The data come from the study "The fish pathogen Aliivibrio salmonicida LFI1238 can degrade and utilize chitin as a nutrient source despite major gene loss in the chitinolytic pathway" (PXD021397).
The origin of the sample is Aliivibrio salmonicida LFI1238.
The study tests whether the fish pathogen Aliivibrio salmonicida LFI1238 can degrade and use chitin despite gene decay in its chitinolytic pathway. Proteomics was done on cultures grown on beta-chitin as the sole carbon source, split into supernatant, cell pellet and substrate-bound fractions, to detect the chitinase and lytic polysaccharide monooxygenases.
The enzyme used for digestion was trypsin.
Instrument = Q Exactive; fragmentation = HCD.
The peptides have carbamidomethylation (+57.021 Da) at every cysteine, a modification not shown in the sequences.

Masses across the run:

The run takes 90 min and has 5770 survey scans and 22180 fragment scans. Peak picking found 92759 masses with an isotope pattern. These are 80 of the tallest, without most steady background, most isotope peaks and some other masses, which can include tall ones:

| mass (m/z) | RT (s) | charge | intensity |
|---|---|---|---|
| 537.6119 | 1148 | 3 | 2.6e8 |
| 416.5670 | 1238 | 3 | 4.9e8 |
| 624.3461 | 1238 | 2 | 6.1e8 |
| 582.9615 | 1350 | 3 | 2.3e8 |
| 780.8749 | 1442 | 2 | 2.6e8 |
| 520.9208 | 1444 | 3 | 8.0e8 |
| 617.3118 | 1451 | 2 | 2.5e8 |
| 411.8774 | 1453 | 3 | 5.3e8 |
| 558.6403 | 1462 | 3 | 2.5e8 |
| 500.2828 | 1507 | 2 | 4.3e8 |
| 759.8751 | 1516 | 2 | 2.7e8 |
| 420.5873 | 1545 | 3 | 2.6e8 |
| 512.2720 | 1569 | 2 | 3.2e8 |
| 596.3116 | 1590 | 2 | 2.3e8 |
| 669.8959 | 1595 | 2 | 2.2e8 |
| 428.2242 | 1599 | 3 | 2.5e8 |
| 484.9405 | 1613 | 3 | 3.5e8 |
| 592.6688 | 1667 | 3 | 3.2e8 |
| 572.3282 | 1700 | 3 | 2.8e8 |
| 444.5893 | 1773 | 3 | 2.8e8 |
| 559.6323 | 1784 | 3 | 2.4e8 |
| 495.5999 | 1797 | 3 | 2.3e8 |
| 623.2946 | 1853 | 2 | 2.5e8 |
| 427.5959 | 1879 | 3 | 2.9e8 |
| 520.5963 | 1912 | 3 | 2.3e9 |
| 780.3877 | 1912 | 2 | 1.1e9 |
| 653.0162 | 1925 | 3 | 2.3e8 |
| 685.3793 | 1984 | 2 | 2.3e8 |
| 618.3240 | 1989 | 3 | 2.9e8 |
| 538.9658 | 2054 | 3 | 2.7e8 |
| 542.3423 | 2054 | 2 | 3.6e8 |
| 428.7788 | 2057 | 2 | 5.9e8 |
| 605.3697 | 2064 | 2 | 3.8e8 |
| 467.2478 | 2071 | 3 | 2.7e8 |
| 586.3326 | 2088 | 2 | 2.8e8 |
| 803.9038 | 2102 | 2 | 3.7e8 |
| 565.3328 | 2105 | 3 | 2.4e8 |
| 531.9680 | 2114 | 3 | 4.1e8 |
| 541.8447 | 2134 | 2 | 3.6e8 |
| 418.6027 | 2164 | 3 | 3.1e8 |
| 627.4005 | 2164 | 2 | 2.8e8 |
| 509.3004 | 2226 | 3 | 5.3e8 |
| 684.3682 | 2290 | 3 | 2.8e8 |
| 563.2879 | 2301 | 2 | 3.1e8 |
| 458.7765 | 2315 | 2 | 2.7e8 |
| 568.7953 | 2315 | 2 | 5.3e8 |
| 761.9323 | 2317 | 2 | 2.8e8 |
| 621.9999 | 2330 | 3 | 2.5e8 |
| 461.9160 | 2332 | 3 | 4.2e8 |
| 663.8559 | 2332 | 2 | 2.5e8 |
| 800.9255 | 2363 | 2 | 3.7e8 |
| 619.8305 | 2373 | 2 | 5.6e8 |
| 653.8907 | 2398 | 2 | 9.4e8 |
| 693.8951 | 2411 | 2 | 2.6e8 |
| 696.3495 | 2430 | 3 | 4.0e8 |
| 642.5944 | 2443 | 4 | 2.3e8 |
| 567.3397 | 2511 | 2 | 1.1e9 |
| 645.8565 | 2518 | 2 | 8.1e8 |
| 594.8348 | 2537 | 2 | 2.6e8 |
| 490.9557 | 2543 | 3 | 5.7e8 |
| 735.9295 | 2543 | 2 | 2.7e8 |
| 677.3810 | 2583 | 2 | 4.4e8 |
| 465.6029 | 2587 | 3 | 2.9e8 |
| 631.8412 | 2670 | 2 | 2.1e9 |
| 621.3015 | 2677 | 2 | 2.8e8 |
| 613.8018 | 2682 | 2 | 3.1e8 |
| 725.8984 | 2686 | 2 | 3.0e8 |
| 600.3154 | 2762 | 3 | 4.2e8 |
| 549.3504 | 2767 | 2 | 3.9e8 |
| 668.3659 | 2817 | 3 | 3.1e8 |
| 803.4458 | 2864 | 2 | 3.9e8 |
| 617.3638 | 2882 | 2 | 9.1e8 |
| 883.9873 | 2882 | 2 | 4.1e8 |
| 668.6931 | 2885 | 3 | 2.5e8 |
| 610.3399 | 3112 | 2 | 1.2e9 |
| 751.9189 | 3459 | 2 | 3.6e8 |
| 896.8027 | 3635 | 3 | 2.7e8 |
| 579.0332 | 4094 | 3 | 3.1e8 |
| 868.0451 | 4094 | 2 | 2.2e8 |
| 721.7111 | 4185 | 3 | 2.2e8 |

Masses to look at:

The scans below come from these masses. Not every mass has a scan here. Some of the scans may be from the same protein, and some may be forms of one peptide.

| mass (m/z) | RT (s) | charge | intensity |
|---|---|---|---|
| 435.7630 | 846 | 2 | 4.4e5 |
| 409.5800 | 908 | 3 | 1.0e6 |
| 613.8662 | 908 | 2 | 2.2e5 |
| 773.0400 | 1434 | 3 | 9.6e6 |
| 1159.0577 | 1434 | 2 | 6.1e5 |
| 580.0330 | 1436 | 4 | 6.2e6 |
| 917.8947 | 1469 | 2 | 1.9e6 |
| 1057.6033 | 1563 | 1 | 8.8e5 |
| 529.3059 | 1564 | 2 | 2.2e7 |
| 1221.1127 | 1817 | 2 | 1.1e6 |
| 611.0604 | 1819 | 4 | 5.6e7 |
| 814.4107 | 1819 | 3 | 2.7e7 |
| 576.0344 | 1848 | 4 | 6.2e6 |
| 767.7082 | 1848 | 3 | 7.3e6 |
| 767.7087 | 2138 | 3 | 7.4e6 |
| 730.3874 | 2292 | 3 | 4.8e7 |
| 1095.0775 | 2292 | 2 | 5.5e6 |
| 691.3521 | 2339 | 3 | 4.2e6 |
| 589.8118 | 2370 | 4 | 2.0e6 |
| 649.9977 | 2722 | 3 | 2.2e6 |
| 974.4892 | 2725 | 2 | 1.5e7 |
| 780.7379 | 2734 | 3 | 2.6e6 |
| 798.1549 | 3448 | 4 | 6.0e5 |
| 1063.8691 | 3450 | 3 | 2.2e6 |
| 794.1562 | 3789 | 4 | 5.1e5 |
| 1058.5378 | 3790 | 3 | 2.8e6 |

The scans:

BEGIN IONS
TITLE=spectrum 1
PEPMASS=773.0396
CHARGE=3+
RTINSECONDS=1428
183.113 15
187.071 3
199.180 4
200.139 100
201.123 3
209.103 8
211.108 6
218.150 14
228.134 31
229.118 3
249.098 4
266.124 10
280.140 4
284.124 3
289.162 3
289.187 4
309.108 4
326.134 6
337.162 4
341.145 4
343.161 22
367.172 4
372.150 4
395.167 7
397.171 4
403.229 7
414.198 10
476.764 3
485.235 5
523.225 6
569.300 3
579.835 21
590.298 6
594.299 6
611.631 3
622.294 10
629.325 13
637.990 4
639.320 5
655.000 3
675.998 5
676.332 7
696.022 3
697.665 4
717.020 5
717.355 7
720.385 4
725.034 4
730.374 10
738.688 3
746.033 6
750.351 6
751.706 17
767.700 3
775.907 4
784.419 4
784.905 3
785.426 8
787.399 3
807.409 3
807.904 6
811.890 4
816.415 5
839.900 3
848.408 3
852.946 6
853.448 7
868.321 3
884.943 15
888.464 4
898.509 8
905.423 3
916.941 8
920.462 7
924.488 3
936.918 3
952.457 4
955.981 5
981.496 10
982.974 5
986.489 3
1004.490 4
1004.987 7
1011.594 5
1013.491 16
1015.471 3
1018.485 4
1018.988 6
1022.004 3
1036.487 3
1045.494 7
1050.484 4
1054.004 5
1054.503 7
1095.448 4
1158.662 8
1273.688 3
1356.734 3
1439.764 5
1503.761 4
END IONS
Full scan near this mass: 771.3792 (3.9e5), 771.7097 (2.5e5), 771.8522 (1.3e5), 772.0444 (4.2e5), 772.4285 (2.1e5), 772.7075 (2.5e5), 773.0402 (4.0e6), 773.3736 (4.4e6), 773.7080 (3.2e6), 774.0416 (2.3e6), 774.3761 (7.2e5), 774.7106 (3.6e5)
Putative peptide: NIDAAHQM(ox)M(ox)DFLLRPENAAK
Assignment confidence: secure
Other possibilities: none found
Peak identities:
187.071 → int(DA)
200.139 → a2+
201.123 → y2-NH3+
209.103 → int(AH)
211.108 → b2-NH3+
218.150 → y2+
228.134 → b2+
229.118 → int(ID)
266.124 → int(HQ)
280.140 → int(AAH)
289.187 → y3+
326.134 → b3-NH3+
337.162 → int(AHQ)
341.145 → int(PEN)
343.161 → b3+
395.167 → int(DAAH)
397.171 → b4-NH3+
403.229 → y4+
414.198 → b4+
485.235 → b5+
523.225 → int(M(ox)DFL)
579.835 → y10++
594.299 → a6+
622.294 → b6+
629.325 → y6+
750.351 → b7+
751.706 → precursor-CH4SO+++
785.426 → y7+
816.415 → y14-CH4SO++
839.900 → y14-NH3++
848.408 → y14++
884.943 → y15-CH4SO++
898.509 → y8+
916.941 → y15++
920.462 → y16-CH4SO++
952.457 → y16++
1011.594 → y9+
1013.491 → y18-CH4SO++
1036.487 → y18-H2O++
1045.494 → y18++
1050.484 → b18++
1095.448 → b10-CH4SO+
1158.662 → y10+
1273.688 → y11+
1356.734 → y12-CH4SO+
1503.761 → y13-CH4SO+

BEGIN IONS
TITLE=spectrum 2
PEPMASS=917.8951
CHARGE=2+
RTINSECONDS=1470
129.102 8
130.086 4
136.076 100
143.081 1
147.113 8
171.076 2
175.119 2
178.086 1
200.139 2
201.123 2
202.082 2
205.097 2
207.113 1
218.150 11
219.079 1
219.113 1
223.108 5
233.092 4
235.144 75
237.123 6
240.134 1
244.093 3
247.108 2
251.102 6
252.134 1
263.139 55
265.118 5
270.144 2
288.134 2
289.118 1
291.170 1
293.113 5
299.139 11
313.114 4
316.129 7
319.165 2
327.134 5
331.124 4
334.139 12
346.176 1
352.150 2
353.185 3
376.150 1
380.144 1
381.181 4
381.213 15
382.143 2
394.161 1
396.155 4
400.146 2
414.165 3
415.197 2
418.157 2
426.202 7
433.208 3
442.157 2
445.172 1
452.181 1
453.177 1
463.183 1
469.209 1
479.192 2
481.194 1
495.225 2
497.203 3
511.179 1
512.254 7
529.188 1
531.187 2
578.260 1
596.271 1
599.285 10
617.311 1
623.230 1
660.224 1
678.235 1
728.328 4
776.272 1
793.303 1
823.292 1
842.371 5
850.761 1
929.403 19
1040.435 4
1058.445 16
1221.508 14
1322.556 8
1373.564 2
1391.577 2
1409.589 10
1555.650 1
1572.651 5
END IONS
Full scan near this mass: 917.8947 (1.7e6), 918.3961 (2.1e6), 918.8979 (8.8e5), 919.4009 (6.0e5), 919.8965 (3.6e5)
Putative peptide: VYYSTYESNESMYAK
Assignment confidence: secure
Other possibilities: none found
Peak identities:
129.102 → y1-H2O+
130.086 → y1-NH3+
136.076 → imm(Y)
147.113 → y1+
200.139 → y2-H2O+
201.123 → y2-NH3+
202.082 → int(SN)
218.150 → y2+
219.079 → int(SM)
223.108 → int(YS-CO)
233.092 → int(YS-H2O)
235.144 → a2+
237.123 → int(TY-CO)
244.093 → int(NE)
247.108 → int(TY-H2O)
251.102 → int(YS)
263.139 → b2+
265.118 → int(TY)
293.113 → int(YE)
299.139 → int(YY-CO)
313.114 → int(ESN-H2O)
327.134 → int(YY)
331.124 → int(ESN)
334.139 → int(YST-H2O)
352.150 → int(YST)
376.150 → int(TYE-H2O)
380.144 → int(YES)
381.213 → y3+
382.143 → int(SMY)
394.161 → int(TYE)
396.155 → int(YYS-H2O)
414.165 → int(YYS)
418.157 → int(SNES)
426.202 → b3+
453.177 → int(SMYA)
481.194 → int(STYE)
495.225 → b4-H2O+
512.254 → y4+
596.271 → b5-H2O+
599.285 → y5+
728.328 → y6+
842.371 → y7+
929.403 → y8+
1040.435 → y9-H2O+
1058.445 → y9+
1221.508 → y10+
1322.556 → y11+
1391.577 → y12-H2O+
1409.589 → y12+
1572.651 → y13+

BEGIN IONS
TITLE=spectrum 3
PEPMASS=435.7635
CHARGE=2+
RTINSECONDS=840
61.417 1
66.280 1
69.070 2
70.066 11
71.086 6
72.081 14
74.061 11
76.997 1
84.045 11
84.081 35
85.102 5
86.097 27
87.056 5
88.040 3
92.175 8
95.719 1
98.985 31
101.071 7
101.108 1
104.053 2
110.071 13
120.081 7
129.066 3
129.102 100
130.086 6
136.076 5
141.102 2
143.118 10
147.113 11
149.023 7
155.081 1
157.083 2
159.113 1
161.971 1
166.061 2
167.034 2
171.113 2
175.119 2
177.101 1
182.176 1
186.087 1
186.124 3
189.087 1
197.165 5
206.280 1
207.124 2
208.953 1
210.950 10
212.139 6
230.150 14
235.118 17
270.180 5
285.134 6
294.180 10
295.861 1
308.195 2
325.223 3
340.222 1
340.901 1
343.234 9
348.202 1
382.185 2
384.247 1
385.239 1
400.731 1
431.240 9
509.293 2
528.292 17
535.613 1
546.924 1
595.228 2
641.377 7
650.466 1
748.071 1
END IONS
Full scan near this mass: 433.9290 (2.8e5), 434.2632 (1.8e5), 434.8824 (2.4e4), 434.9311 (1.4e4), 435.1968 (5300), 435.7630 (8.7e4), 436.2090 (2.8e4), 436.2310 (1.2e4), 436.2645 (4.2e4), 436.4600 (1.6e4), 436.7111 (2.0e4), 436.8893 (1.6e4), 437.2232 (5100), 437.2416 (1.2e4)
Putative peptide: TKLPHFK
Assignment confidence: secure
Other possibilities: none found
Peak identities:
70.066 → imm(P)
74.061 → a1+
84.081 → imm(K-NH3)
86.097 → imm(L/I)
101.108 → imm(K)
110.071 → imm(H)
120.081 → imm(F)
129.102 → y1-H2O+
130.086 → y1-NH3+
147.113 → y1+
212.139 → b2-H2O+
230.150 → b2+
294.180 → y2+
325.223 → b3-H2O+
343.234 → b3+
348.202 → int(LPH)
382.185 → int(PHF)
385.239 → y6++
431.240 → y3+
528.292 → y4+
641.377 → y5+

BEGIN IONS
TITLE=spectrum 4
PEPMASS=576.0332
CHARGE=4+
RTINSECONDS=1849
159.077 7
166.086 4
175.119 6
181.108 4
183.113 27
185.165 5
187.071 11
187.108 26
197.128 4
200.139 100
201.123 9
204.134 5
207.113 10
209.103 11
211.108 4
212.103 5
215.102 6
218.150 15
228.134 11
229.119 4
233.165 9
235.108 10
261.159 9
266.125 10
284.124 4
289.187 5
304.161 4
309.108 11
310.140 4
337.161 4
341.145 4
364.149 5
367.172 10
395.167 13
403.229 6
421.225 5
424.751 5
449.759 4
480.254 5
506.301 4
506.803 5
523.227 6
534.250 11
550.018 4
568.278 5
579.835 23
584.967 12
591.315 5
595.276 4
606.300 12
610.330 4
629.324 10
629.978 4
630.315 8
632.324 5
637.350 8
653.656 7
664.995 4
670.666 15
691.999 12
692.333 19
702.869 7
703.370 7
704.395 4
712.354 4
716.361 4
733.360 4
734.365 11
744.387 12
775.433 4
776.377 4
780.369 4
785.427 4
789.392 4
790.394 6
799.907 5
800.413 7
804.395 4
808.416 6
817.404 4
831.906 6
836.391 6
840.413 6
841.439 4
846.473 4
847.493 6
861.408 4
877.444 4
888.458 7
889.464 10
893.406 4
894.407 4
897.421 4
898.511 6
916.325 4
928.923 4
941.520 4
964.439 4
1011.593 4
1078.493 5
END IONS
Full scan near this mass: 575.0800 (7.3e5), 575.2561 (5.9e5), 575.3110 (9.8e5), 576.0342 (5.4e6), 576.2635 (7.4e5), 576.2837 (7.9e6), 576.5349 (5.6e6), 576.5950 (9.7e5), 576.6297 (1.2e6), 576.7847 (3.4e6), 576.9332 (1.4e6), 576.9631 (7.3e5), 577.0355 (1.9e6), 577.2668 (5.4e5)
Against scan 1, this peptide measures about 15.99 Da lighter. The peaks in common include that scan's y2+, y3+, y4+, y6+, y7+, y8+, y9+ and y10++. Moved by the same mass, divided by the ion's charge: that scan's y14++ to 840.413.
Putative peptide: NIDAAHQM(ox)MDFLLRPENAAK
Assignment confidence: probable
Other possibilities: NIDAAHQMM(ox)DFLLRPENAAK, outside chance
Peak identities, assuming the first:
200.139 → a2+
201.123 → y2-NH3+
211.108 → b2-NH3+
218.150 → y2+
228.134 → b2+
289.187 → y3+
337.161 → int(AHQ)
341.145 → int(PEN)
395.167 → int(DAAH)
403.229 → y4+
449.759 → y8++
506.301 → y9++
506.803 → y9++ isotope
579.835 → y10++
606.300 → y15+++
629.324 → y6+
629.978 → y16+++
630.315 → y16+++ isotope
637.350 → y11++
653.656 → y17+++
691.999 → y18+++
692.333 → y18+++ isotope
702.869 → y12++
703.370 → y12++ isotope
785.427 → y7+
808.416 → y14-CH4SO++
831.906 → y14-NH3++
840.413 → y14++
898.511 → y8+
1011.593 → y9+

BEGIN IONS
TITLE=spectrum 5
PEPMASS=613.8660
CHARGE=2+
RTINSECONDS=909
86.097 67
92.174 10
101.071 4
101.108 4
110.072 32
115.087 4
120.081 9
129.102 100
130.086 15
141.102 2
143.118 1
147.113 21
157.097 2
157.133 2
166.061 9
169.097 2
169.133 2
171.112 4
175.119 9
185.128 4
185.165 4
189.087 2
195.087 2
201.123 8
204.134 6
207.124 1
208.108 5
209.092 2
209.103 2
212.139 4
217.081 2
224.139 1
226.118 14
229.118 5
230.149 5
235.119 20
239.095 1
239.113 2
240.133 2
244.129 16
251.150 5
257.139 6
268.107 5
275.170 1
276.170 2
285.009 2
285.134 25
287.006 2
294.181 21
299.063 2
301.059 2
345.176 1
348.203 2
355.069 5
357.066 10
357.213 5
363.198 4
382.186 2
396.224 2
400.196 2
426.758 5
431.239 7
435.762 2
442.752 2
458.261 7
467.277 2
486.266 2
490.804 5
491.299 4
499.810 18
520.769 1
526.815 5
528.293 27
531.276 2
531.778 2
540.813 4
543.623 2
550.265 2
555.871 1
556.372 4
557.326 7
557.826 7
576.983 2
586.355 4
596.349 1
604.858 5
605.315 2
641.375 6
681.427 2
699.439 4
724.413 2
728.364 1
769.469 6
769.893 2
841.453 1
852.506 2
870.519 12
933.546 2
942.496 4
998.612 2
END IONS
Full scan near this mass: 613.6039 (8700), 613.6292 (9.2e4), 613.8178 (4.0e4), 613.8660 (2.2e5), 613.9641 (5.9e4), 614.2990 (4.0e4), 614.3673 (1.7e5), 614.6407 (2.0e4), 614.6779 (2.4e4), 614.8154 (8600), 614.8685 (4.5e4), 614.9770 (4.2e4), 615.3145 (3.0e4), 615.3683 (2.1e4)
Compared with scan 3, the neutral mass is about 356.20 Da heavier. The peaks in common include scan 3's y1+, y2+, y3+, y4+ and y5+. Shifted by that mass: that scan's b2+ to 586.355 (b5+ here), b3+ to 699.439 (b6+ here).
Putative peptide: IDKTKLPHFK
Assignment confidence: secure
Other possibilities: none found
Peak identities:
86.097 → imm(L/I)
101.108 → imm(K)
110.072 → imm(H)
120.081 → imm(F)
129.102 → y1-H2O+
130.086 → y1-NH3+
147.113 → y1+
201.123 → a2+
207.124 → int(PH-CO)
212.139 → int(KT-H2O)
229.118 → b2+
230.149 → int(KT)
235.119 → int(PH)
244.129 → int(DK)
257.139 → int(HF-CO)
276.170 → y2-H2O+
285.134 → int(HF)
294.181 → y2+
345.176 → int(DKT)
348.203 → int(LPH)
357.213 → b3+
382.186 → int(PHF)
426.758 → y7-H2O++
431.239 → y3+
435.762 → y7++
458.261 → b4+
467.277 → b8++
490.804 → y8-H2O++
491.299 → y8-NH3++
499.810 → y8++
528.293 → y4+
540.813 → b9++
557.326 → y9++
557.826 → y9++ isotope
586.355 → b5+
604.858 → precursor-H2O++
641.375 → y5+
681.427 → b6-H2O+
699.439 → b6+
769.469 → y6+
852.506 → y7-H2O+
870.519 → y7+
933.546 → b8+
998.612 → y8+

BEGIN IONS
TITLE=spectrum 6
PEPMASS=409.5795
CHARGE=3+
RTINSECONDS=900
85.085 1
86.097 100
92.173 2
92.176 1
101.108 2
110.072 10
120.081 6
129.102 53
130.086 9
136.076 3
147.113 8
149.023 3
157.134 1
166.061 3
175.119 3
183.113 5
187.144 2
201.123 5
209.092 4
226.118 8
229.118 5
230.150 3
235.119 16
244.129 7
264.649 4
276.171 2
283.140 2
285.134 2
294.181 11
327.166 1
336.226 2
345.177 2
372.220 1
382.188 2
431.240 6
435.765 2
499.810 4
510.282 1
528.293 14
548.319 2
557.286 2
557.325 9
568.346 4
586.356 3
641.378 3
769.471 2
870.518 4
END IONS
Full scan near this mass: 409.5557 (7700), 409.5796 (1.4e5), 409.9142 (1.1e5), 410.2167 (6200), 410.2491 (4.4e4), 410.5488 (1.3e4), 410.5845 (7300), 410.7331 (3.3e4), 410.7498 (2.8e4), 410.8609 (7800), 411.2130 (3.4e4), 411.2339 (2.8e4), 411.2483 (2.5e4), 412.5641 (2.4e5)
Same neutral mass as scan 5, at another charge and at about the same time. Shared peaks include that scan's y3+, y4+, y5+, y6+, y7+, y7++, y8++ and y9++.
Putative peptide: IDKTKLPHFK
Assignment confidence: secure
Other possibilities: none found
Peak identities:
86.097 → imm(L/I)
101.108 → imm(K)
110.072 → imm(H)
120.081 → imm(F)
129.102 → y1-H2O+
130.086 → y1-NH3+
147.113 → y1+
201.123 → a2+
229.118 → b2+
230.150 → int(KT)
235.119 → int(PH)
244.129 → int(DK)
264.649 → y4++
276.171 → y2-H2O+
285.134 → int(HF)
294.181 → y2+
327.166 → int(DKT-H2O)
345.177 → int(DKT)
382.188 → int(PHF)
431.240 → y3+
435.765 → y7++
499.810 → y8++
510.282 → y4-H2O+
528.293 → y4+
548.319 → y9-H2O++
557.325 → y9++
568.346 → b5-H2O+
586.356 → b5+
641.378 → y5+
769.471 → y6+
870.518 → y7+

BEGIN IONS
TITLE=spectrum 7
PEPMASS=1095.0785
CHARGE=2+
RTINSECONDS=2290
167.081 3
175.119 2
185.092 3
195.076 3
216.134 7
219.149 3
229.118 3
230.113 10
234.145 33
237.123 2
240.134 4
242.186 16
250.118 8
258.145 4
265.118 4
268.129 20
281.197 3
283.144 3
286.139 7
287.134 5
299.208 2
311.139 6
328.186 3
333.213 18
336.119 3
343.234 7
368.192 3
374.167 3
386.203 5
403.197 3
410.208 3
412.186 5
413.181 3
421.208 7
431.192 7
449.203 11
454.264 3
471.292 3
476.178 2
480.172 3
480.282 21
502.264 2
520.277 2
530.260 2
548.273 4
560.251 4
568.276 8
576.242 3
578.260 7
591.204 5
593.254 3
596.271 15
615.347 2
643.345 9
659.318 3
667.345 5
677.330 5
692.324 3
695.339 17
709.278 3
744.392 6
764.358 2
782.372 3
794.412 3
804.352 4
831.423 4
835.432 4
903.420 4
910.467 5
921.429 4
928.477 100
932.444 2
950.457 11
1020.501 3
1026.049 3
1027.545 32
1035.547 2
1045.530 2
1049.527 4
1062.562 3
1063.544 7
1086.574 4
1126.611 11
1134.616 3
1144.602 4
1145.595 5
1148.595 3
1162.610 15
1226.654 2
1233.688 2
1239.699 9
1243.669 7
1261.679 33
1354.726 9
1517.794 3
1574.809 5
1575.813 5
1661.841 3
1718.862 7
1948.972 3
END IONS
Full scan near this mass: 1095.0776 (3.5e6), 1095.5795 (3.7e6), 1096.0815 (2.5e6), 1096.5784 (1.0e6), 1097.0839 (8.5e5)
Putative peptide: LKTQGSGYDLVVPSTYFVSK
Assignment confidence: secure
Other possibilities: none found
Peak identities:
167.081 → int(PS-H2O)
185.092 → int(PS)
216.134 → y2-H2O+
229.118 → int(DL)
230.113 → int(TQ)
234.145 → y2+
237.123 → int(TY-CO)
242.186 → b2+
265.118 → int(TY)
268.129 → int(PST-H2O)
283.144 → int(YF-CO)
286.139 → int(PST)
287.134 → int(TQG)
311.139 → int(YF)
328.186 → int(DLV)
333.213 → y3+
336.119 → int(GYD)
343.234 → b3+
374.167 → int(TQGS)
410.208 → int(YFV)
412.186 → int(TYF)
449.203 → int(GYDL)
454.264 → b4-NH3+
471.292 → b4+
480.282 → y4+
596.271 → int(PSTYF)
615.347 → b6+
643.345 → y5+
695.339 → int(PSTYFV)
744.392 → y6+
831.423 → y7+
835.432 → b8+
910.467 → y8-H2O+
928.477 → y8+
932.444 → b9-H2O+
950.457 → b9+
1027.545 → y9+
1035.547 → a10+
1045.530 → b10-H2O+
1063.544 → b10+
1086.574 → precursor-NH3++
1126.611 → y10+
1134.616 → a11+
1144.602 → b11-H2O+
1162.610 → b11+
1233.688 → a12+
1239.699 → y11+
1243.669 → b12-H2O+
1261.679 → b12+
1354.726 → y12+
1517.794 → y13+
1574.809 → y14+
1575.813 → y14+ isotope
1661.841 → y15+
1718.862 → y16+

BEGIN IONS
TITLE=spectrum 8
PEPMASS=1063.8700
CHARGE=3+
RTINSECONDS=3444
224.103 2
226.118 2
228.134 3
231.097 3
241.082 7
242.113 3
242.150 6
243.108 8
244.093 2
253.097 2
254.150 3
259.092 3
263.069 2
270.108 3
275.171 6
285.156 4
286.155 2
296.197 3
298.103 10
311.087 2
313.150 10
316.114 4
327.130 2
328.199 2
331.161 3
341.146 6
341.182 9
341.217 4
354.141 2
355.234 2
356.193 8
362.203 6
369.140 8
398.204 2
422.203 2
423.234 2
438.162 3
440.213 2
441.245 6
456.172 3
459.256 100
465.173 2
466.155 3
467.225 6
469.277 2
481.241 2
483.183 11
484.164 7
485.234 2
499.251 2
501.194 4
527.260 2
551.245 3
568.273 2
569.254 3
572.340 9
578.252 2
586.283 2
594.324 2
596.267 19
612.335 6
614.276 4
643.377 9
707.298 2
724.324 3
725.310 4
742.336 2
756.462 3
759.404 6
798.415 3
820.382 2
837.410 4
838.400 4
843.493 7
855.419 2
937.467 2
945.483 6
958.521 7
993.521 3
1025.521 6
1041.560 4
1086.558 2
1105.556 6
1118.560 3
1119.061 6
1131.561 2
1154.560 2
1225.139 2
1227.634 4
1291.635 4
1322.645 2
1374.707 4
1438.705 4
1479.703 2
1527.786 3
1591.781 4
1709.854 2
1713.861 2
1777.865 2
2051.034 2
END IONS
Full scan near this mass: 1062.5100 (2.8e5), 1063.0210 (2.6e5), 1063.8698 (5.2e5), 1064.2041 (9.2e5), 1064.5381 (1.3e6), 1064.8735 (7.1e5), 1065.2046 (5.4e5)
Putative peptide: EEGANIQIVWPDKGTIFWM(ox)DSLAIPSGAK
Assignment confidence: secure
Other possibilities: none found
Peak identities:
224.103 → int(PSG-H2O)
228.134 → int(NI)
231.097 → a2+
241.082 → b2-H2O+
242.113 → int(PSG)
242.150 → int(IQ)
243.108 → int(GAN)
259.092 → b2+
263.069 → int(M(ox)D)
275.171 → y3+
286.155 → int(VW)
298.103 → b3-H2O+
313.150 → int(PSGA)
316.114 → b3+
341.182 → int(PDK)
341.217 → int(QIV)
355.234 → int(IQI)
356.193 → int(NIQ)
362.203 → y4+
369.140 → b4-H2O+
398.204 → int(PDKG)
441.245 → y5-H2O+
459.256 → y5+
469.277 → int(NIQI)
483.183 → b5-H2O+
484.164 → b5-NH3+
499.251 → int(PDKGT)
501.194 → b5+
527.260 → int(WPDK)
572.340 → y6+
586.283 → a6+
596.267 → b6-H2O+
612.335 → int(PDKGTI)
614.276 → b6+
643.377 → y7+
724.324 → b7-H2O+
725.310 → b7-NH3+
742.336 → b7+
756.462 → y8+
837.410 → b8-H2O+
838.400 → b8-NH3+
843.493 → y9+
855.419 → b8+
937.467 → b9-NH3+
958.521 → y10+
993.521 → y19-CH4SO++
1025.521 → y19++
1041.560 → y11-CH4SO+
1086.558 → y20-CH4SO++
1105.556 → y11+
1118.560 → y20++
1119.061 → y20++ isotope
1227.634 → y12-CH4SO+
1291.635 → y12+
1374.707 → y13-CH4SO+
1438.705 → y13+
1709.854 → y16+

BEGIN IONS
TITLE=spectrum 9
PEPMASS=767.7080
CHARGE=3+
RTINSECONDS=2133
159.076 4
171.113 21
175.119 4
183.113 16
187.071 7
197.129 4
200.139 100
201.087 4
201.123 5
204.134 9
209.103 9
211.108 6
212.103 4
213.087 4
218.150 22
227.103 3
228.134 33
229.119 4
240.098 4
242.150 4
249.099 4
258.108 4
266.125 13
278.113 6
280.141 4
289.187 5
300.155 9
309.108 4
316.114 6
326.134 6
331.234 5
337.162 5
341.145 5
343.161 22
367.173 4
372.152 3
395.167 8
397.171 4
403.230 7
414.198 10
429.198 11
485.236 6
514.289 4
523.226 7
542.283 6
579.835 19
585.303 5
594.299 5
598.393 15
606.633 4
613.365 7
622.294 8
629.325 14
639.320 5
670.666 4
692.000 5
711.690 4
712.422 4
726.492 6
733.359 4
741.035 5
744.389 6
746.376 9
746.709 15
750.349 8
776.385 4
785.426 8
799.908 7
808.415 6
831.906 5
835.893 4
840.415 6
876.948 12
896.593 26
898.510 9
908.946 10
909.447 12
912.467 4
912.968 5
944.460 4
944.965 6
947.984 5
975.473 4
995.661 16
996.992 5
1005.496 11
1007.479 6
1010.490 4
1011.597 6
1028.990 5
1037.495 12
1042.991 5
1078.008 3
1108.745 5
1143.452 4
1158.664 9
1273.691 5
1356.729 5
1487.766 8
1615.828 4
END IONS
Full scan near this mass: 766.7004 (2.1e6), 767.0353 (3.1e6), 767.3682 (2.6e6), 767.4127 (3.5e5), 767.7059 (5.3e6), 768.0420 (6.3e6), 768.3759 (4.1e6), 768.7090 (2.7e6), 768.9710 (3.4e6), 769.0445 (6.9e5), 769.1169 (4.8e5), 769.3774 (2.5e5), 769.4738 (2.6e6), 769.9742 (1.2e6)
The same neutral mass as scan 4, at another charge, but 5 min later. The peaks in common include that scan's y4+, y6+, y7+, y8+, y9+, y10++, y14++ and y18+++.
Putative peptide: NIDAAHQM(ox)MDFLLRPENAAK
Assignment confidence: uncertain
Other possibilities: NIDAAHQMM(ox)DFLLRPENAAK, uncertain
Peak identities, assuming the first:
159.076 → int(DA-CO)
187.071 → int(DA)
200.139 → a2+
201.123 → y2-NH3+
209.103 → int(AH)
211.108 → b2-NH3+
218.150 → y2+
227.103 → int(PE)
228.134 → b2+
229.119 → int(ID)
258.108 → int(DAA)
266.125 → int(HQ)
280.141 → int(AAH)
289.187 → y3+
300.155 → int(IDA)
326.134 → b3-NH3+
337.162 → int(AHQ)
341.145 → int(PEN)
343.161 → b3+
395.167 → int(DAAH)
397.171 → b4-NH3+
403.230 → y4+
414.198 → b4+
485.236 → b5+
579.835 → y10++
594.299 → a6+
622.294 → b6+
629.325 → y6+
692.000 → y18+++
744.389 → y13-CH4SO++
746.376 → precursor-CH4SO+++
746.709 → precursor-CH4SO+++ isotope
750.349 → b7+
776.385 → y13++
785.426 → y7+
808.415 → y14-CH4SO++
831.906 → y14-NH3++
840.415 → y14++
876.948 → y15-CH4SO++
898.510 → y8+
908.946 → y15++
909.447 → y15++ isotope
912.467 → y16-CH4SO++
912.968 → y16-CH4SO++ isotope
944.460 → y16++
944.965 → y16++ isotope
1005.496 → y18-CH4SO++
1011.597 → y9+
1028.990 → y18-NH3++
1037.495 → y18++
1078.008 → b19++
1143.452 → b10+
1158.664 → y10+
1273.691 → y11+
1487.766 → y13-CH4SO+
1615.828 → y14-CH4SO+

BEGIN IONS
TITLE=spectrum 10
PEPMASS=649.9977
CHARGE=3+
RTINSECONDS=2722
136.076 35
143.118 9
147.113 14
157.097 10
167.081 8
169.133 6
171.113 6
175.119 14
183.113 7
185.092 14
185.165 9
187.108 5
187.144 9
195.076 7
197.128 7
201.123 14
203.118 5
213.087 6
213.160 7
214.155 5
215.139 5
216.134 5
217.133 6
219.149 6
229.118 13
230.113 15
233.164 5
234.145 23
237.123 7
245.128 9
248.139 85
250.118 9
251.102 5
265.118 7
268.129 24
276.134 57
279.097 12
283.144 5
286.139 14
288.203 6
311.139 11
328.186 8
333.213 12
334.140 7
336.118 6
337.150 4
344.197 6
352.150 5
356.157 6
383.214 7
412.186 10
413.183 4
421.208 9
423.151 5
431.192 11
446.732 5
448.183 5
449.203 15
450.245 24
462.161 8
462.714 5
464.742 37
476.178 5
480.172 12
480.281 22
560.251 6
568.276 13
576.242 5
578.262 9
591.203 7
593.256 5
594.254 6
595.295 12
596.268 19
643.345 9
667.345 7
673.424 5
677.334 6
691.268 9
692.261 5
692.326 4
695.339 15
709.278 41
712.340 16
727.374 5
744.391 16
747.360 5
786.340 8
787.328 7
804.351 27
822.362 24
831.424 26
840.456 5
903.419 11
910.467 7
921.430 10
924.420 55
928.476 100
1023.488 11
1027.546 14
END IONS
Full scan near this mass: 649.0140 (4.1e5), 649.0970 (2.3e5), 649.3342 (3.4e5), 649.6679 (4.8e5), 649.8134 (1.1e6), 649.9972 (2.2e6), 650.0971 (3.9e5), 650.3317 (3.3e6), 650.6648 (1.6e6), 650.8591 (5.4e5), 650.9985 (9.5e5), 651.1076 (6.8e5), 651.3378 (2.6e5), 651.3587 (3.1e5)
Relative to scan 7, this peptide measures about 241.17 Da lighter. The peaks in common include scan 7's y2+, y3+, y4+, y5+, y6+, y7+, y8+ and y9+. Shifted by that mass: scan 7's b8+ to 594.254 (b6+ here), b9+ to 709.278 (b7+ here), b10+ to 822.362 (b8+ here), b11+ to 921.430 (b9+ here).
Putative peptide: TQGSGYDLVVPSTYFVSK
Assignment confidence: secure
Other possibilities: none found
Peak identities:
136.076 → imm(Y)
147.113 → y1+
213.087 → b2-NH3+
216.134 → y2-H2O+
230.113 → b2+
234.145 → y2+
268.129 → int(PST-H2O)
286.139 → int(PST)
328.186 → int(DLV)
333.213 → y3+
334.140 → int(STY-H2O)
336.118 → int(GYD)
352.150 → int(STY)
356.157 → b4-H2O+
412.186 → int(TYF)
423.151 → int(SGYD)
431.192 → b5+
449.203 → int(GYDL)
464.742 → y8++
480.281 → y4+
576.242 → b6-H2O+
594.254 → b6+
596.268 → int(PSTYF)
643.345 → y5+
691.268 → b7-H2O+
695.339 → int(PSTYFV)
709.278 → b7+
744.391 → y6+
804.351 → b8-H2O+
822.362 → b8+
831.424 → y7+
903.419 → b9-H2O+
910.467 → y8-H2O+
921.430 → b9+
928.476 → y8+
1027.546 → y9+

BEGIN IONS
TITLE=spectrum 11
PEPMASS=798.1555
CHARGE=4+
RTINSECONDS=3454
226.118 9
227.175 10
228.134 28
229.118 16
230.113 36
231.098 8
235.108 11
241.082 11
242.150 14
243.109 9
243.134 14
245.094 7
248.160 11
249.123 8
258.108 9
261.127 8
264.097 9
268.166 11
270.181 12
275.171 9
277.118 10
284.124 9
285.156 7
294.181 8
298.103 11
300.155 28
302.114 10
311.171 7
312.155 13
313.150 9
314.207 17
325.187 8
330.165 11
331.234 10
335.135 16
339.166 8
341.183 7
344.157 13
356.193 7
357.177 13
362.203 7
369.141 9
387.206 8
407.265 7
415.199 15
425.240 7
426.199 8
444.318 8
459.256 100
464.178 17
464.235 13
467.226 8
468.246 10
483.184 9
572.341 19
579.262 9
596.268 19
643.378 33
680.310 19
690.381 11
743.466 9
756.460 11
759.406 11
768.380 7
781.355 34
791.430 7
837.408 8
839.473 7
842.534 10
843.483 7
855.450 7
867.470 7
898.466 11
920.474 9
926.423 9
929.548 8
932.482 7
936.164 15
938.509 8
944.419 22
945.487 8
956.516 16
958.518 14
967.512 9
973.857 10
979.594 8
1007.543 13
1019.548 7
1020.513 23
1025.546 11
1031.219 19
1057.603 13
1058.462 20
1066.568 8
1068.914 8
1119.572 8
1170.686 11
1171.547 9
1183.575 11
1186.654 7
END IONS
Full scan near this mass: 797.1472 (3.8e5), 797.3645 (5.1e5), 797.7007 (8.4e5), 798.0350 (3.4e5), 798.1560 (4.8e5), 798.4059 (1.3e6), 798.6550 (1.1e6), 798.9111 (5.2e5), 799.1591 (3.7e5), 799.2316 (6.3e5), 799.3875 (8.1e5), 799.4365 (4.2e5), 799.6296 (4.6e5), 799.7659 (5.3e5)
Same neutral mass as scan 8, in a different charge state and at about the same time. The peaks in common include that scan's y3+, y4+, y5+, y6+, y7+, y8+ and y10+.
Putative peptide: EEGANIQIVWPDKGTIFWM(ox)DSLAIPSGAK
Assignment confidence: probable
Other possibilities: none found
Peak identities:
231.098 → a2+
241.082 → b2-H2O+
243.109 → int(GAN)
258.108 → int(EGA)
275.171 → y3+
298.103 → b3-H2O+
313.150 → int(PSGA)
341.183 → int(PDK)
356.193 → int(NIQ)
362.203 → y4+
369.141 → b4-H2O+
459.256 → y5+
483.184 → b5-H2O+
572.341 → y6+
596.268 → b6-H2O+
643.378 → y7+
756.460 → y8+
837.408 → b8-H2O+
958.518 → y10+

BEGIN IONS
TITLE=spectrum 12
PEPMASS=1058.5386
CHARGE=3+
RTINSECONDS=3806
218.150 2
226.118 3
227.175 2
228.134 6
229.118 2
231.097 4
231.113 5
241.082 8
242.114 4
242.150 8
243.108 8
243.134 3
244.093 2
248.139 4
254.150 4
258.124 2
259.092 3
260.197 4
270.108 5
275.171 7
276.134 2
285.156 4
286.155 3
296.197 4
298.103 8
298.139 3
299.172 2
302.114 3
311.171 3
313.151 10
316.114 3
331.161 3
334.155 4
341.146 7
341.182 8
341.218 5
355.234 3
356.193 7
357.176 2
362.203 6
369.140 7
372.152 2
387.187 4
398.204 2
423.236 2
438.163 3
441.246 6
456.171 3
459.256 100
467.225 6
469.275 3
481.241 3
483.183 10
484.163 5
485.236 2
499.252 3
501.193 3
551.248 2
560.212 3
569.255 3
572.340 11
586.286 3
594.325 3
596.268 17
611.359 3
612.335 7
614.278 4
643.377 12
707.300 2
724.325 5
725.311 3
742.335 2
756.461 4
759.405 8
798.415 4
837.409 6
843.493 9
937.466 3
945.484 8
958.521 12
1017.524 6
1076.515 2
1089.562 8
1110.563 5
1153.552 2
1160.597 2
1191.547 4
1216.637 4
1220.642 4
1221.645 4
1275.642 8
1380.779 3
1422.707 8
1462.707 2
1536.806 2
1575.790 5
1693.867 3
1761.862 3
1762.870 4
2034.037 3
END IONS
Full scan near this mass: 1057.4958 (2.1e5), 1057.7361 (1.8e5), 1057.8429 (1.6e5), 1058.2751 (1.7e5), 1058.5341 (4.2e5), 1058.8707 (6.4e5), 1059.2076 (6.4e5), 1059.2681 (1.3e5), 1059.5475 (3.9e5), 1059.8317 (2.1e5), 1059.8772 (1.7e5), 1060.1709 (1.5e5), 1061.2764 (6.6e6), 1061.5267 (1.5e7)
Against scan 8, the neutral mass is about 15.99 Da lighter. Shared peaks include scan 8's y3+, y4+, y5+, y6+, y7+, y8+, y9+ and y10+. Shifted by that mass, divided by the ion's charge: scan 8's y11+ to 1089.562, y12+ to 1275.642, y13+ to 1422.707, y16+ to 1693.867, y19++ to 1017.524.
Putative peptide: EEGANIQIVWPDKGTIFWMDSLAIPSGAK
Assignment confidence: secure
Other possibilities: none found
Peak identities:
218.150 → y2+
228.134 → int(NI)
231.097 → a2+
241.082 → b2-H2O+
242.114 → int(PSG)
242.150 → int(IQ)
243.108 → int(GAN)
259.092 → b2+
275.171 → y3+
286.155 → int(VW)
298.103 → b3-H2O+
299.172 → int(ANI)
313.151 → int(PSGA)
316.114 → b3+
334.155 → int(FW)
341.182 → int(PDK)
341.218 → int(QIV)
355.234 → int(IQI)
356.193 → int(NIQ)
362.203 → y4+
369.140 → b4-H2O+
372.152 → int(EGAN)
387.187 → int(DSLA)
398.204 → int(PDKG)
441.246 → y5-H2O+
459.256 → y5+
469.275 → int(NIQI)
483.183 → b5-H2O+
484.163 → b5-NH3+
499.252 → int(PDKGT)
501.193 → b5+
572.340 → y6+
586.286 → a6+
596.268 → b6-H2O+
612.335 → int(PDKGTI)
614.278 → b6+
643.377 → y7+
724.325 → b7-H2O+
725.311 → b7-NH3+
742.335 → b7+
756.461 → y8+
837.409 → b8-H2O+
843.493 → y9+
937.466 → b9-NH3+
958.521 → y10+
1017.524 → y19++
1089.562 → y11+
1110.563 → y20++
1216.637 → y22++
1275.642 → y12+
1422.707 → y13+
1693.867 → y16+
2034.037 → y19+

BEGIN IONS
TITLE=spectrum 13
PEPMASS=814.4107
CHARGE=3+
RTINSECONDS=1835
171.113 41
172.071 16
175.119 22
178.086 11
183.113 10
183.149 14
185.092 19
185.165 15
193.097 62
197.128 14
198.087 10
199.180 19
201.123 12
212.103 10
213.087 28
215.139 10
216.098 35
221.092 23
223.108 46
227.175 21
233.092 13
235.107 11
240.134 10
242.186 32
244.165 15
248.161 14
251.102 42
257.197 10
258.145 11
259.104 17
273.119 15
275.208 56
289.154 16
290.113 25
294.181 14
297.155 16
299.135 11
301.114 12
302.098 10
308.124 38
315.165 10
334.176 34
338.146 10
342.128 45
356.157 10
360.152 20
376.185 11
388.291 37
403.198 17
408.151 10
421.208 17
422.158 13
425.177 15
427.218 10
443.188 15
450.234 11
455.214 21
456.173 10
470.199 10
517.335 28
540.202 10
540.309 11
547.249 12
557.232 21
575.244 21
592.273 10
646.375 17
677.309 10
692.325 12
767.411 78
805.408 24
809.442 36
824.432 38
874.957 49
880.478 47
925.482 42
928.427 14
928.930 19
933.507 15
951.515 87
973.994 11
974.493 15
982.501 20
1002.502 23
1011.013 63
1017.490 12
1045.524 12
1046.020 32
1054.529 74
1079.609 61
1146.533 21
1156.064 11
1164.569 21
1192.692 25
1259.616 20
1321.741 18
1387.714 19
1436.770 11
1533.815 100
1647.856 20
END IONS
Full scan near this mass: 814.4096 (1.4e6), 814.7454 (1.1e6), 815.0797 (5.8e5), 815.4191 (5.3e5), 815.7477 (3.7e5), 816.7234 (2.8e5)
Putative peptide: LGYSGNTTNPDEIKAAYEELKK
Assignment confidence: secure
Other possibilities: none found
Peak identities:
171.113 → b2+
172.071 → int(GN)
185.092 → int(PD-CO)
193.097 → int(GY-CO)
198.087 → int(NT-H2O)
212.103 → int(NP)
213.087 → int(PD)
216.098 → int(NT)
221.092 → int(GY)
223.108 → int(YS-CO)
233.092 → int(YS-H2O)
235.107 → int(AY)
242.186 → int(IK)
251.102 → int(YS)
257.197 → y2-H2O+
259.104 → int(SGN)
273.119 → int(GNT)
275.208 → y2+
290.113 → int(GYS-H2O)
308.124 → int(GYS)
334.176 → b3+
342.128 → int(PDE)
360.152 → int(SGNT)
388.291 → y3+
403.198 → b4-H2O+
421.208 → b4+
422.158 → int(YEE)
455.214 → int(PDEI)
456.173 → int(NPDE)
517.335 → y4+
540.309 → y9++
575.244 → b6-NH3+
592.273 → b6+
646.375 → y5+
767.411 → y13++
809.442 → y6+
824.432 → y14++
874.957 → y15++
880.478 → y7+
925.482 → y16++
933.507 → y8-H2O+
951.515 → y8+
973.994 → y17-NH3++
974.493 → y17-NH3++ isotope
982.501 → y17++
1002.502 → y18-NH3++
1011.013 → y18++
1045.524 → y19-H2O++
1046.020 → y19-NH3++
1054.529 → y19++
1079.609 → y9+
1156.064 → y21-NH3++
1164.569 → y21++
1192.692 → y10+
1321.741 → y11+
1436.770 → y12+
1533.815 → y13+
1647.856 → y14+

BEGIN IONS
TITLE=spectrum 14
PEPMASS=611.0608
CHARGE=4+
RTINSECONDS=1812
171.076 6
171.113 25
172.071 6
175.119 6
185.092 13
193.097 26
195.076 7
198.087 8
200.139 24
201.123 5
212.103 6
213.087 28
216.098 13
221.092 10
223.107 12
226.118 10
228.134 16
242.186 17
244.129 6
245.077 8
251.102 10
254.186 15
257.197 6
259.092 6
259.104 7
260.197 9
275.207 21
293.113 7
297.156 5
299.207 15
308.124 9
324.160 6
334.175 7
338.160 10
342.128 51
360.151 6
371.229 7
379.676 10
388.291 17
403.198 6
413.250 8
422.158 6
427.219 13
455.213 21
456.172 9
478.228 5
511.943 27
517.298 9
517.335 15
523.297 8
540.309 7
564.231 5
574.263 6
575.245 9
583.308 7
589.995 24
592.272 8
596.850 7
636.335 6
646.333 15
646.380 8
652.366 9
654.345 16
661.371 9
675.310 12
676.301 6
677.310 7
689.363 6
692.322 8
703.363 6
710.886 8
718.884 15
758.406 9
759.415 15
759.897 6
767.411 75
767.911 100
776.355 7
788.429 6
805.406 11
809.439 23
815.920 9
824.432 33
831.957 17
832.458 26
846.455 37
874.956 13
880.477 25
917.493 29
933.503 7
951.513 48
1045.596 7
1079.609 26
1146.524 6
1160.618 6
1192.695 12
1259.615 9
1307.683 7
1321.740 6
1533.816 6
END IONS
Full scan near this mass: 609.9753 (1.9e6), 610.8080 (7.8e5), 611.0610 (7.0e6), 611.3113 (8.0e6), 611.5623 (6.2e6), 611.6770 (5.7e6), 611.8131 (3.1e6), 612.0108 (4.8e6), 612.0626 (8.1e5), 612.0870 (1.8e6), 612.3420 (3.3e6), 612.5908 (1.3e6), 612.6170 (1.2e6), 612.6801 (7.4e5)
Same neutral mass as scan 13, at another charge and at about the same time. The peaks in common include that scan's y9+, y9++, y10+, y11+, y13+, y13++, y14++ and y15++.
Putative peptide: LGYSGNTTNPDEIKAAYEELKK
Assignment confidence: secure
Other possibilities: none found
Peak identities:
171.113 → b2+
257.197 → y2-H2O+
259.104 → int(SGN)
275.207 → y2+
308.124 → int(GYS)
334.175 → b3+
342.128 → int(PDE)
360.151 → int(SGNT)
371.229 → int(EIK)
388.291 → y3+
403.198 → b4-H2O+
422.158 → int(YEE)
455.213 → int(PDEI)
456.172 → int(NPDE)
478.228 → b5+
511.943 → y13+++
517.335 → y4+
540.309 → y9++
574.263 → b6-H2O+
575.245 → b6-NH3+
583.308 → int(PDEIK)
592.272 → b6+
596.850 → y10++
646.380 → y5+
652.366 → y11-H2O++
654.345 → int(PDEIKA)
661.371 → y11++
675.310 → b7-H2O+
718.884 → y12++
758.406 → y13-H2O++
767.411 → y13++
767.911 → y13++ isotope
776.355 → b8-H2O+
809.439 → y6+
815.920 → y14-NH3++
824.432 → y14++
874.956 → y15++
880.477 → y7+
933.503 → y8-H2O+
951.513 → y8+
1079.609 → y9+
1192.695 → y10+
1321.740 → y11+
1533.816 → y13+

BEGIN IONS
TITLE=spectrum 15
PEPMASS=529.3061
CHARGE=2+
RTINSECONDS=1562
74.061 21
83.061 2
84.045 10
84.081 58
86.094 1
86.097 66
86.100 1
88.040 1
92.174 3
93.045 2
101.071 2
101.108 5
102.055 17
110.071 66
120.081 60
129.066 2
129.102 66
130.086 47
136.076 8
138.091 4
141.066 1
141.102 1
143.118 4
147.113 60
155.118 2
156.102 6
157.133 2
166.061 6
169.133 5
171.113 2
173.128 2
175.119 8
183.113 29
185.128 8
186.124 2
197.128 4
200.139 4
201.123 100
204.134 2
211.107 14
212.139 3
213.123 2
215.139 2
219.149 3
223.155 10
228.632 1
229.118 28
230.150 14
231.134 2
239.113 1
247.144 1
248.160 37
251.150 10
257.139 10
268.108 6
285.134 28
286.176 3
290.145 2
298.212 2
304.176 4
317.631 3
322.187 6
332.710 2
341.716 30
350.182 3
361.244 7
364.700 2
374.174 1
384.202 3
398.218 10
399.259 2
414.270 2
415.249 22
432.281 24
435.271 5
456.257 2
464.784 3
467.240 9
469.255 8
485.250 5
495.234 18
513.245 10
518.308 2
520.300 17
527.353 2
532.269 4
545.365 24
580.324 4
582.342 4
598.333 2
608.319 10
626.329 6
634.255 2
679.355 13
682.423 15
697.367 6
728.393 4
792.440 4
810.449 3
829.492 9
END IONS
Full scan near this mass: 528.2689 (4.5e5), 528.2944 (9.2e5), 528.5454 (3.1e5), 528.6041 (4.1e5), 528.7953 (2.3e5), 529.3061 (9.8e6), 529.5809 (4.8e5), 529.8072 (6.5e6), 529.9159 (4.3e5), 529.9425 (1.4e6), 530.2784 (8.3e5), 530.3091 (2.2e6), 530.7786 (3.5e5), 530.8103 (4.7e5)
Putative peptide: EVFHIALTK
Assignment confidence: secure
Other possibilities: none found
Peak identities:
74.061 → imm(T)
84.045 → imm(E-H2O)
84.081 → imm(K-NH3)
86.097 → imm(L/I)
101.108 → imm(K)
102.055 → a1+
110.071 → imm(H)
120.081 → imm(F)
129.102 → y1-H2O+
130.086 → y1-NH3+
147.113 → y1+
157.133 → int(IA-CO)
185.128 → int(IA)
197.128 → int(LT-H2O)
201.123 → a2+
211.107 → b2-H2O+
215.139 → int(LT)
219.149 → int(VF-CO)
223.155 → int(HI-CO)
229.118 → b2+
230.150 → y2-H2O+
231.134 → y2-NH3+
247.144 → int(VF)
248.160 → y2+
251.150 → int(HI)
257.139 → int(FH-CO)
285.134 → int(FH)
286.176 → int(ALT)
298.212 → int(IAL)
322.187 → int(HIA)
332.710 → y6-H2O++
341.716 → y6++
361.244 → y3+
384.202 → int(VFH)
398.218 → int(FHI)
399.259 → int(IALT)
414.270 → y4-H2O+
415.249 → y7++
432.281 → y4+
435.271 → int(HIAL)
456.257 → b8++
464.784 → y8++
469.255 → int(FHIA)
485.250 → a4+
495.234 → b4-H2O+
513.245 → b4+
520.300 → precursor-H2O++
527.353 → y5-H2O+
545.365 → y5+
598.333 → a5+
608.319 → b5-H2O+
626.329 → b5+
679.355 → b6-H2O+
682.423 → y6+
697.367 → b6+
792.440 → b7-H2O+
810.449 → b7+
829.492 → y7+

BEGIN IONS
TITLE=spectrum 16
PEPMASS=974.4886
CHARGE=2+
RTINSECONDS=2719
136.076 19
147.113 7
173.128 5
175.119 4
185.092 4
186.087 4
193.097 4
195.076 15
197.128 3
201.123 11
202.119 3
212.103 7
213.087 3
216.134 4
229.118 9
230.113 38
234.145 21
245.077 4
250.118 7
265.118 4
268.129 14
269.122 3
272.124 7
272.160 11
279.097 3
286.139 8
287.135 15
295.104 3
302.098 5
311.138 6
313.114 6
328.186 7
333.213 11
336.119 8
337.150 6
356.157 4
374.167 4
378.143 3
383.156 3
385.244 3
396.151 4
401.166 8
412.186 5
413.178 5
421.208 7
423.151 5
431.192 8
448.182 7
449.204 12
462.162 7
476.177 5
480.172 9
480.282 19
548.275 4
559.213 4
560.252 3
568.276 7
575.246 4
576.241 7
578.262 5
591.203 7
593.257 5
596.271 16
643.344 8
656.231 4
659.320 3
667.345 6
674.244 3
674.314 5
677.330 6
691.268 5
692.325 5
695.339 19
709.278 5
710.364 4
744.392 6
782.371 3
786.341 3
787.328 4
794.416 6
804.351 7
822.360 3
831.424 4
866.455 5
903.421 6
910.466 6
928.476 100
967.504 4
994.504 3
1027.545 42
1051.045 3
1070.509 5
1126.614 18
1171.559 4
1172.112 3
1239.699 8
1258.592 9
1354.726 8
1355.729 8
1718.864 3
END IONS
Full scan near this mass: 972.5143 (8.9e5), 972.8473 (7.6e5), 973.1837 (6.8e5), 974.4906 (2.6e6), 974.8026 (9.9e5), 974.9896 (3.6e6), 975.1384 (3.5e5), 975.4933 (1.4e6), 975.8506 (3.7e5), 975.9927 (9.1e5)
The same neutral mass as scan 10, at another charge and at about the same time. Shared peaks include scan 10's y2+, y3+, y4+, y5+, y6+, y7+, y8+ and y9+.
Putative peptide: TQGSGYDLVVPSTYFVSK
Assignment confidence: secure
Other possibilities: none found
Peak identities:
136.076 → imm(Y)
147.113 → y1+
185.092 → int(PS)
186.087 → int(QG)
197.128 → int(VP)
201.123 → int(DL-CO)
202.119 → a2+
212.103 → b2-H2O+
213.087 → b2-NH3+
216.134 → y2-H2O+
229.118 → int(DL)
230.113 → b2+
234.145 → y2+
265.118 → int(TY)
268.129 → int(PST-H2O)
269.122 → b3-H2O+
279.097 → int(YD)
286.139 → int(PST)
287.135 → b3+
311.138 → int(YF)
328.186 → int(DLV)
333.213 → y3+
336.119 → int(GYD)
356.157 → b4-H2O+
374.167 → b4+
412.186 → int(TYF)
413.178 → b5-H2O+
423.151 → int(SGYD)
431.192 → b5+
449.204 → int(GYDL)
480.282 → y4+
576.241 → b6-H2O+
596.271 → int(PSTYF)
643.344 → y5+
691.268 → b7-H2O+
695.339 → int(PSTYFV)
709.278 → b7+
744.392 → y6+
804.351 → b8-H2O+
822.360 → b8+
831.424 → y7+
903.421 → b9-H2O+
910.466 → y8-H2O+
928.476 → y8+
1027.545 → y9+
1126.614 → y10+
1239.699 → y11+
1354.726 → y12+
1355.729 → y12+ isotope
1718.864 → y16+

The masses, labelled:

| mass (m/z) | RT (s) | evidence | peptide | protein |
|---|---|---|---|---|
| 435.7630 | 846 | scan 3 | TKLPHFK | potD |
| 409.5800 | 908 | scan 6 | IDKTKLPHFK | potD |
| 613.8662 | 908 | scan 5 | IDKTKLPHFK | potD |
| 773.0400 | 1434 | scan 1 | NIDAAHQM(ox)M(ox)DFLLRPENAAK | potD |
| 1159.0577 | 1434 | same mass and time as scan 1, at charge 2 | NIDAAHQM(ox)M(ox)DFLLRPENAAK | potD |
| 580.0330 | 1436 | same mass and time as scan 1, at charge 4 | NIDAAHQM(ox)M(ox)DFLLRPENAAK | potD |
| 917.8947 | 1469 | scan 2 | VYYSTYESNESMYAK | potD |
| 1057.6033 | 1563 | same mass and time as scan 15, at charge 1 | EVFHIALTK | potD |
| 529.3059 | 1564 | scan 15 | EVFHIALTK | potD |
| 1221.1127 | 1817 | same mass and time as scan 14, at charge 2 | LGYSGNTTNPDEIKAAYEELKK | potD |
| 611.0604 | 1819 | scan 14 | LGYSGNTTNPDEIKAAYEELKK | potD |
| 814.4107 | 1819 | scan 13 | LGYSGNTTNPDEIKAAYEELKK | potD |
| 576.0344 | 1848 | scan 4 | NIDAAHQM(ox)MDFLLRPENAAK (site uncertain) | potD |
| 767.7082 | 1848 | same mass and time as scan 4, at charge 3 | NIDAAHQM(ox)MDFLLRPENAAK (site uncertain) | potD |
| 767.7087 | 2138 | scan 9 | NIDAAHQM(ox)MDFLLRPENAAK (site uncertain) | potD |
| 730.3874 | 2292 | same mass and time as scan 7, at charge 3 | LKTQGSGYDLVVPSTYFVSK | potD |
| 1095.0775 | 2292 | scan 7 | LKTQGSGYDLVVPSTYFVSK | potD |
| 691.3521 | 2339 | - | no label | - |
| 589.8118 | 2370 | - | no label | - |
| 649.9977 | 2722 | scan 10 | TQGSGYDLVVPSTYFVSK | potD |
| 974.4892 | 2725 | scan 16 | TQGSGYDLVVPSTYFVSK | potD |
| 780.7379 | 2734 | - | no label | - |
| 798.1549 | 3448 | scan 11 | EEGANIQIVWPDKGTIFWM(ox)DSLAIPSGAK | potD |
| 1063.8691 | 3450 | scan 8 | EEGANIQIVWPDKGTIFWM(ox)DSLAIPSGAK | potD |
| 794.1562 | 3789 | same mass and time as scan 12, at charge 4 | EEGANIQIVWPDKGTIFWMDSLAIPSGAK | potD |
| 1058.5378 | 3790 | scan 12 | EEGANIQIVWPDKGTIFWMDSLAIPSGAK | potD |

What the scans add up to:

- Scans 1, 2, 3, 4, 5, 6, 7, 8, 9, 10, 11, 12, 13, 14, 15 and 16: 9 peptides of Putrescine-binding periplasmic protein (potD, B6ELV1). These scans cover residues 54-88, 98-107, 170-200 and 237-285 of its 347 residues.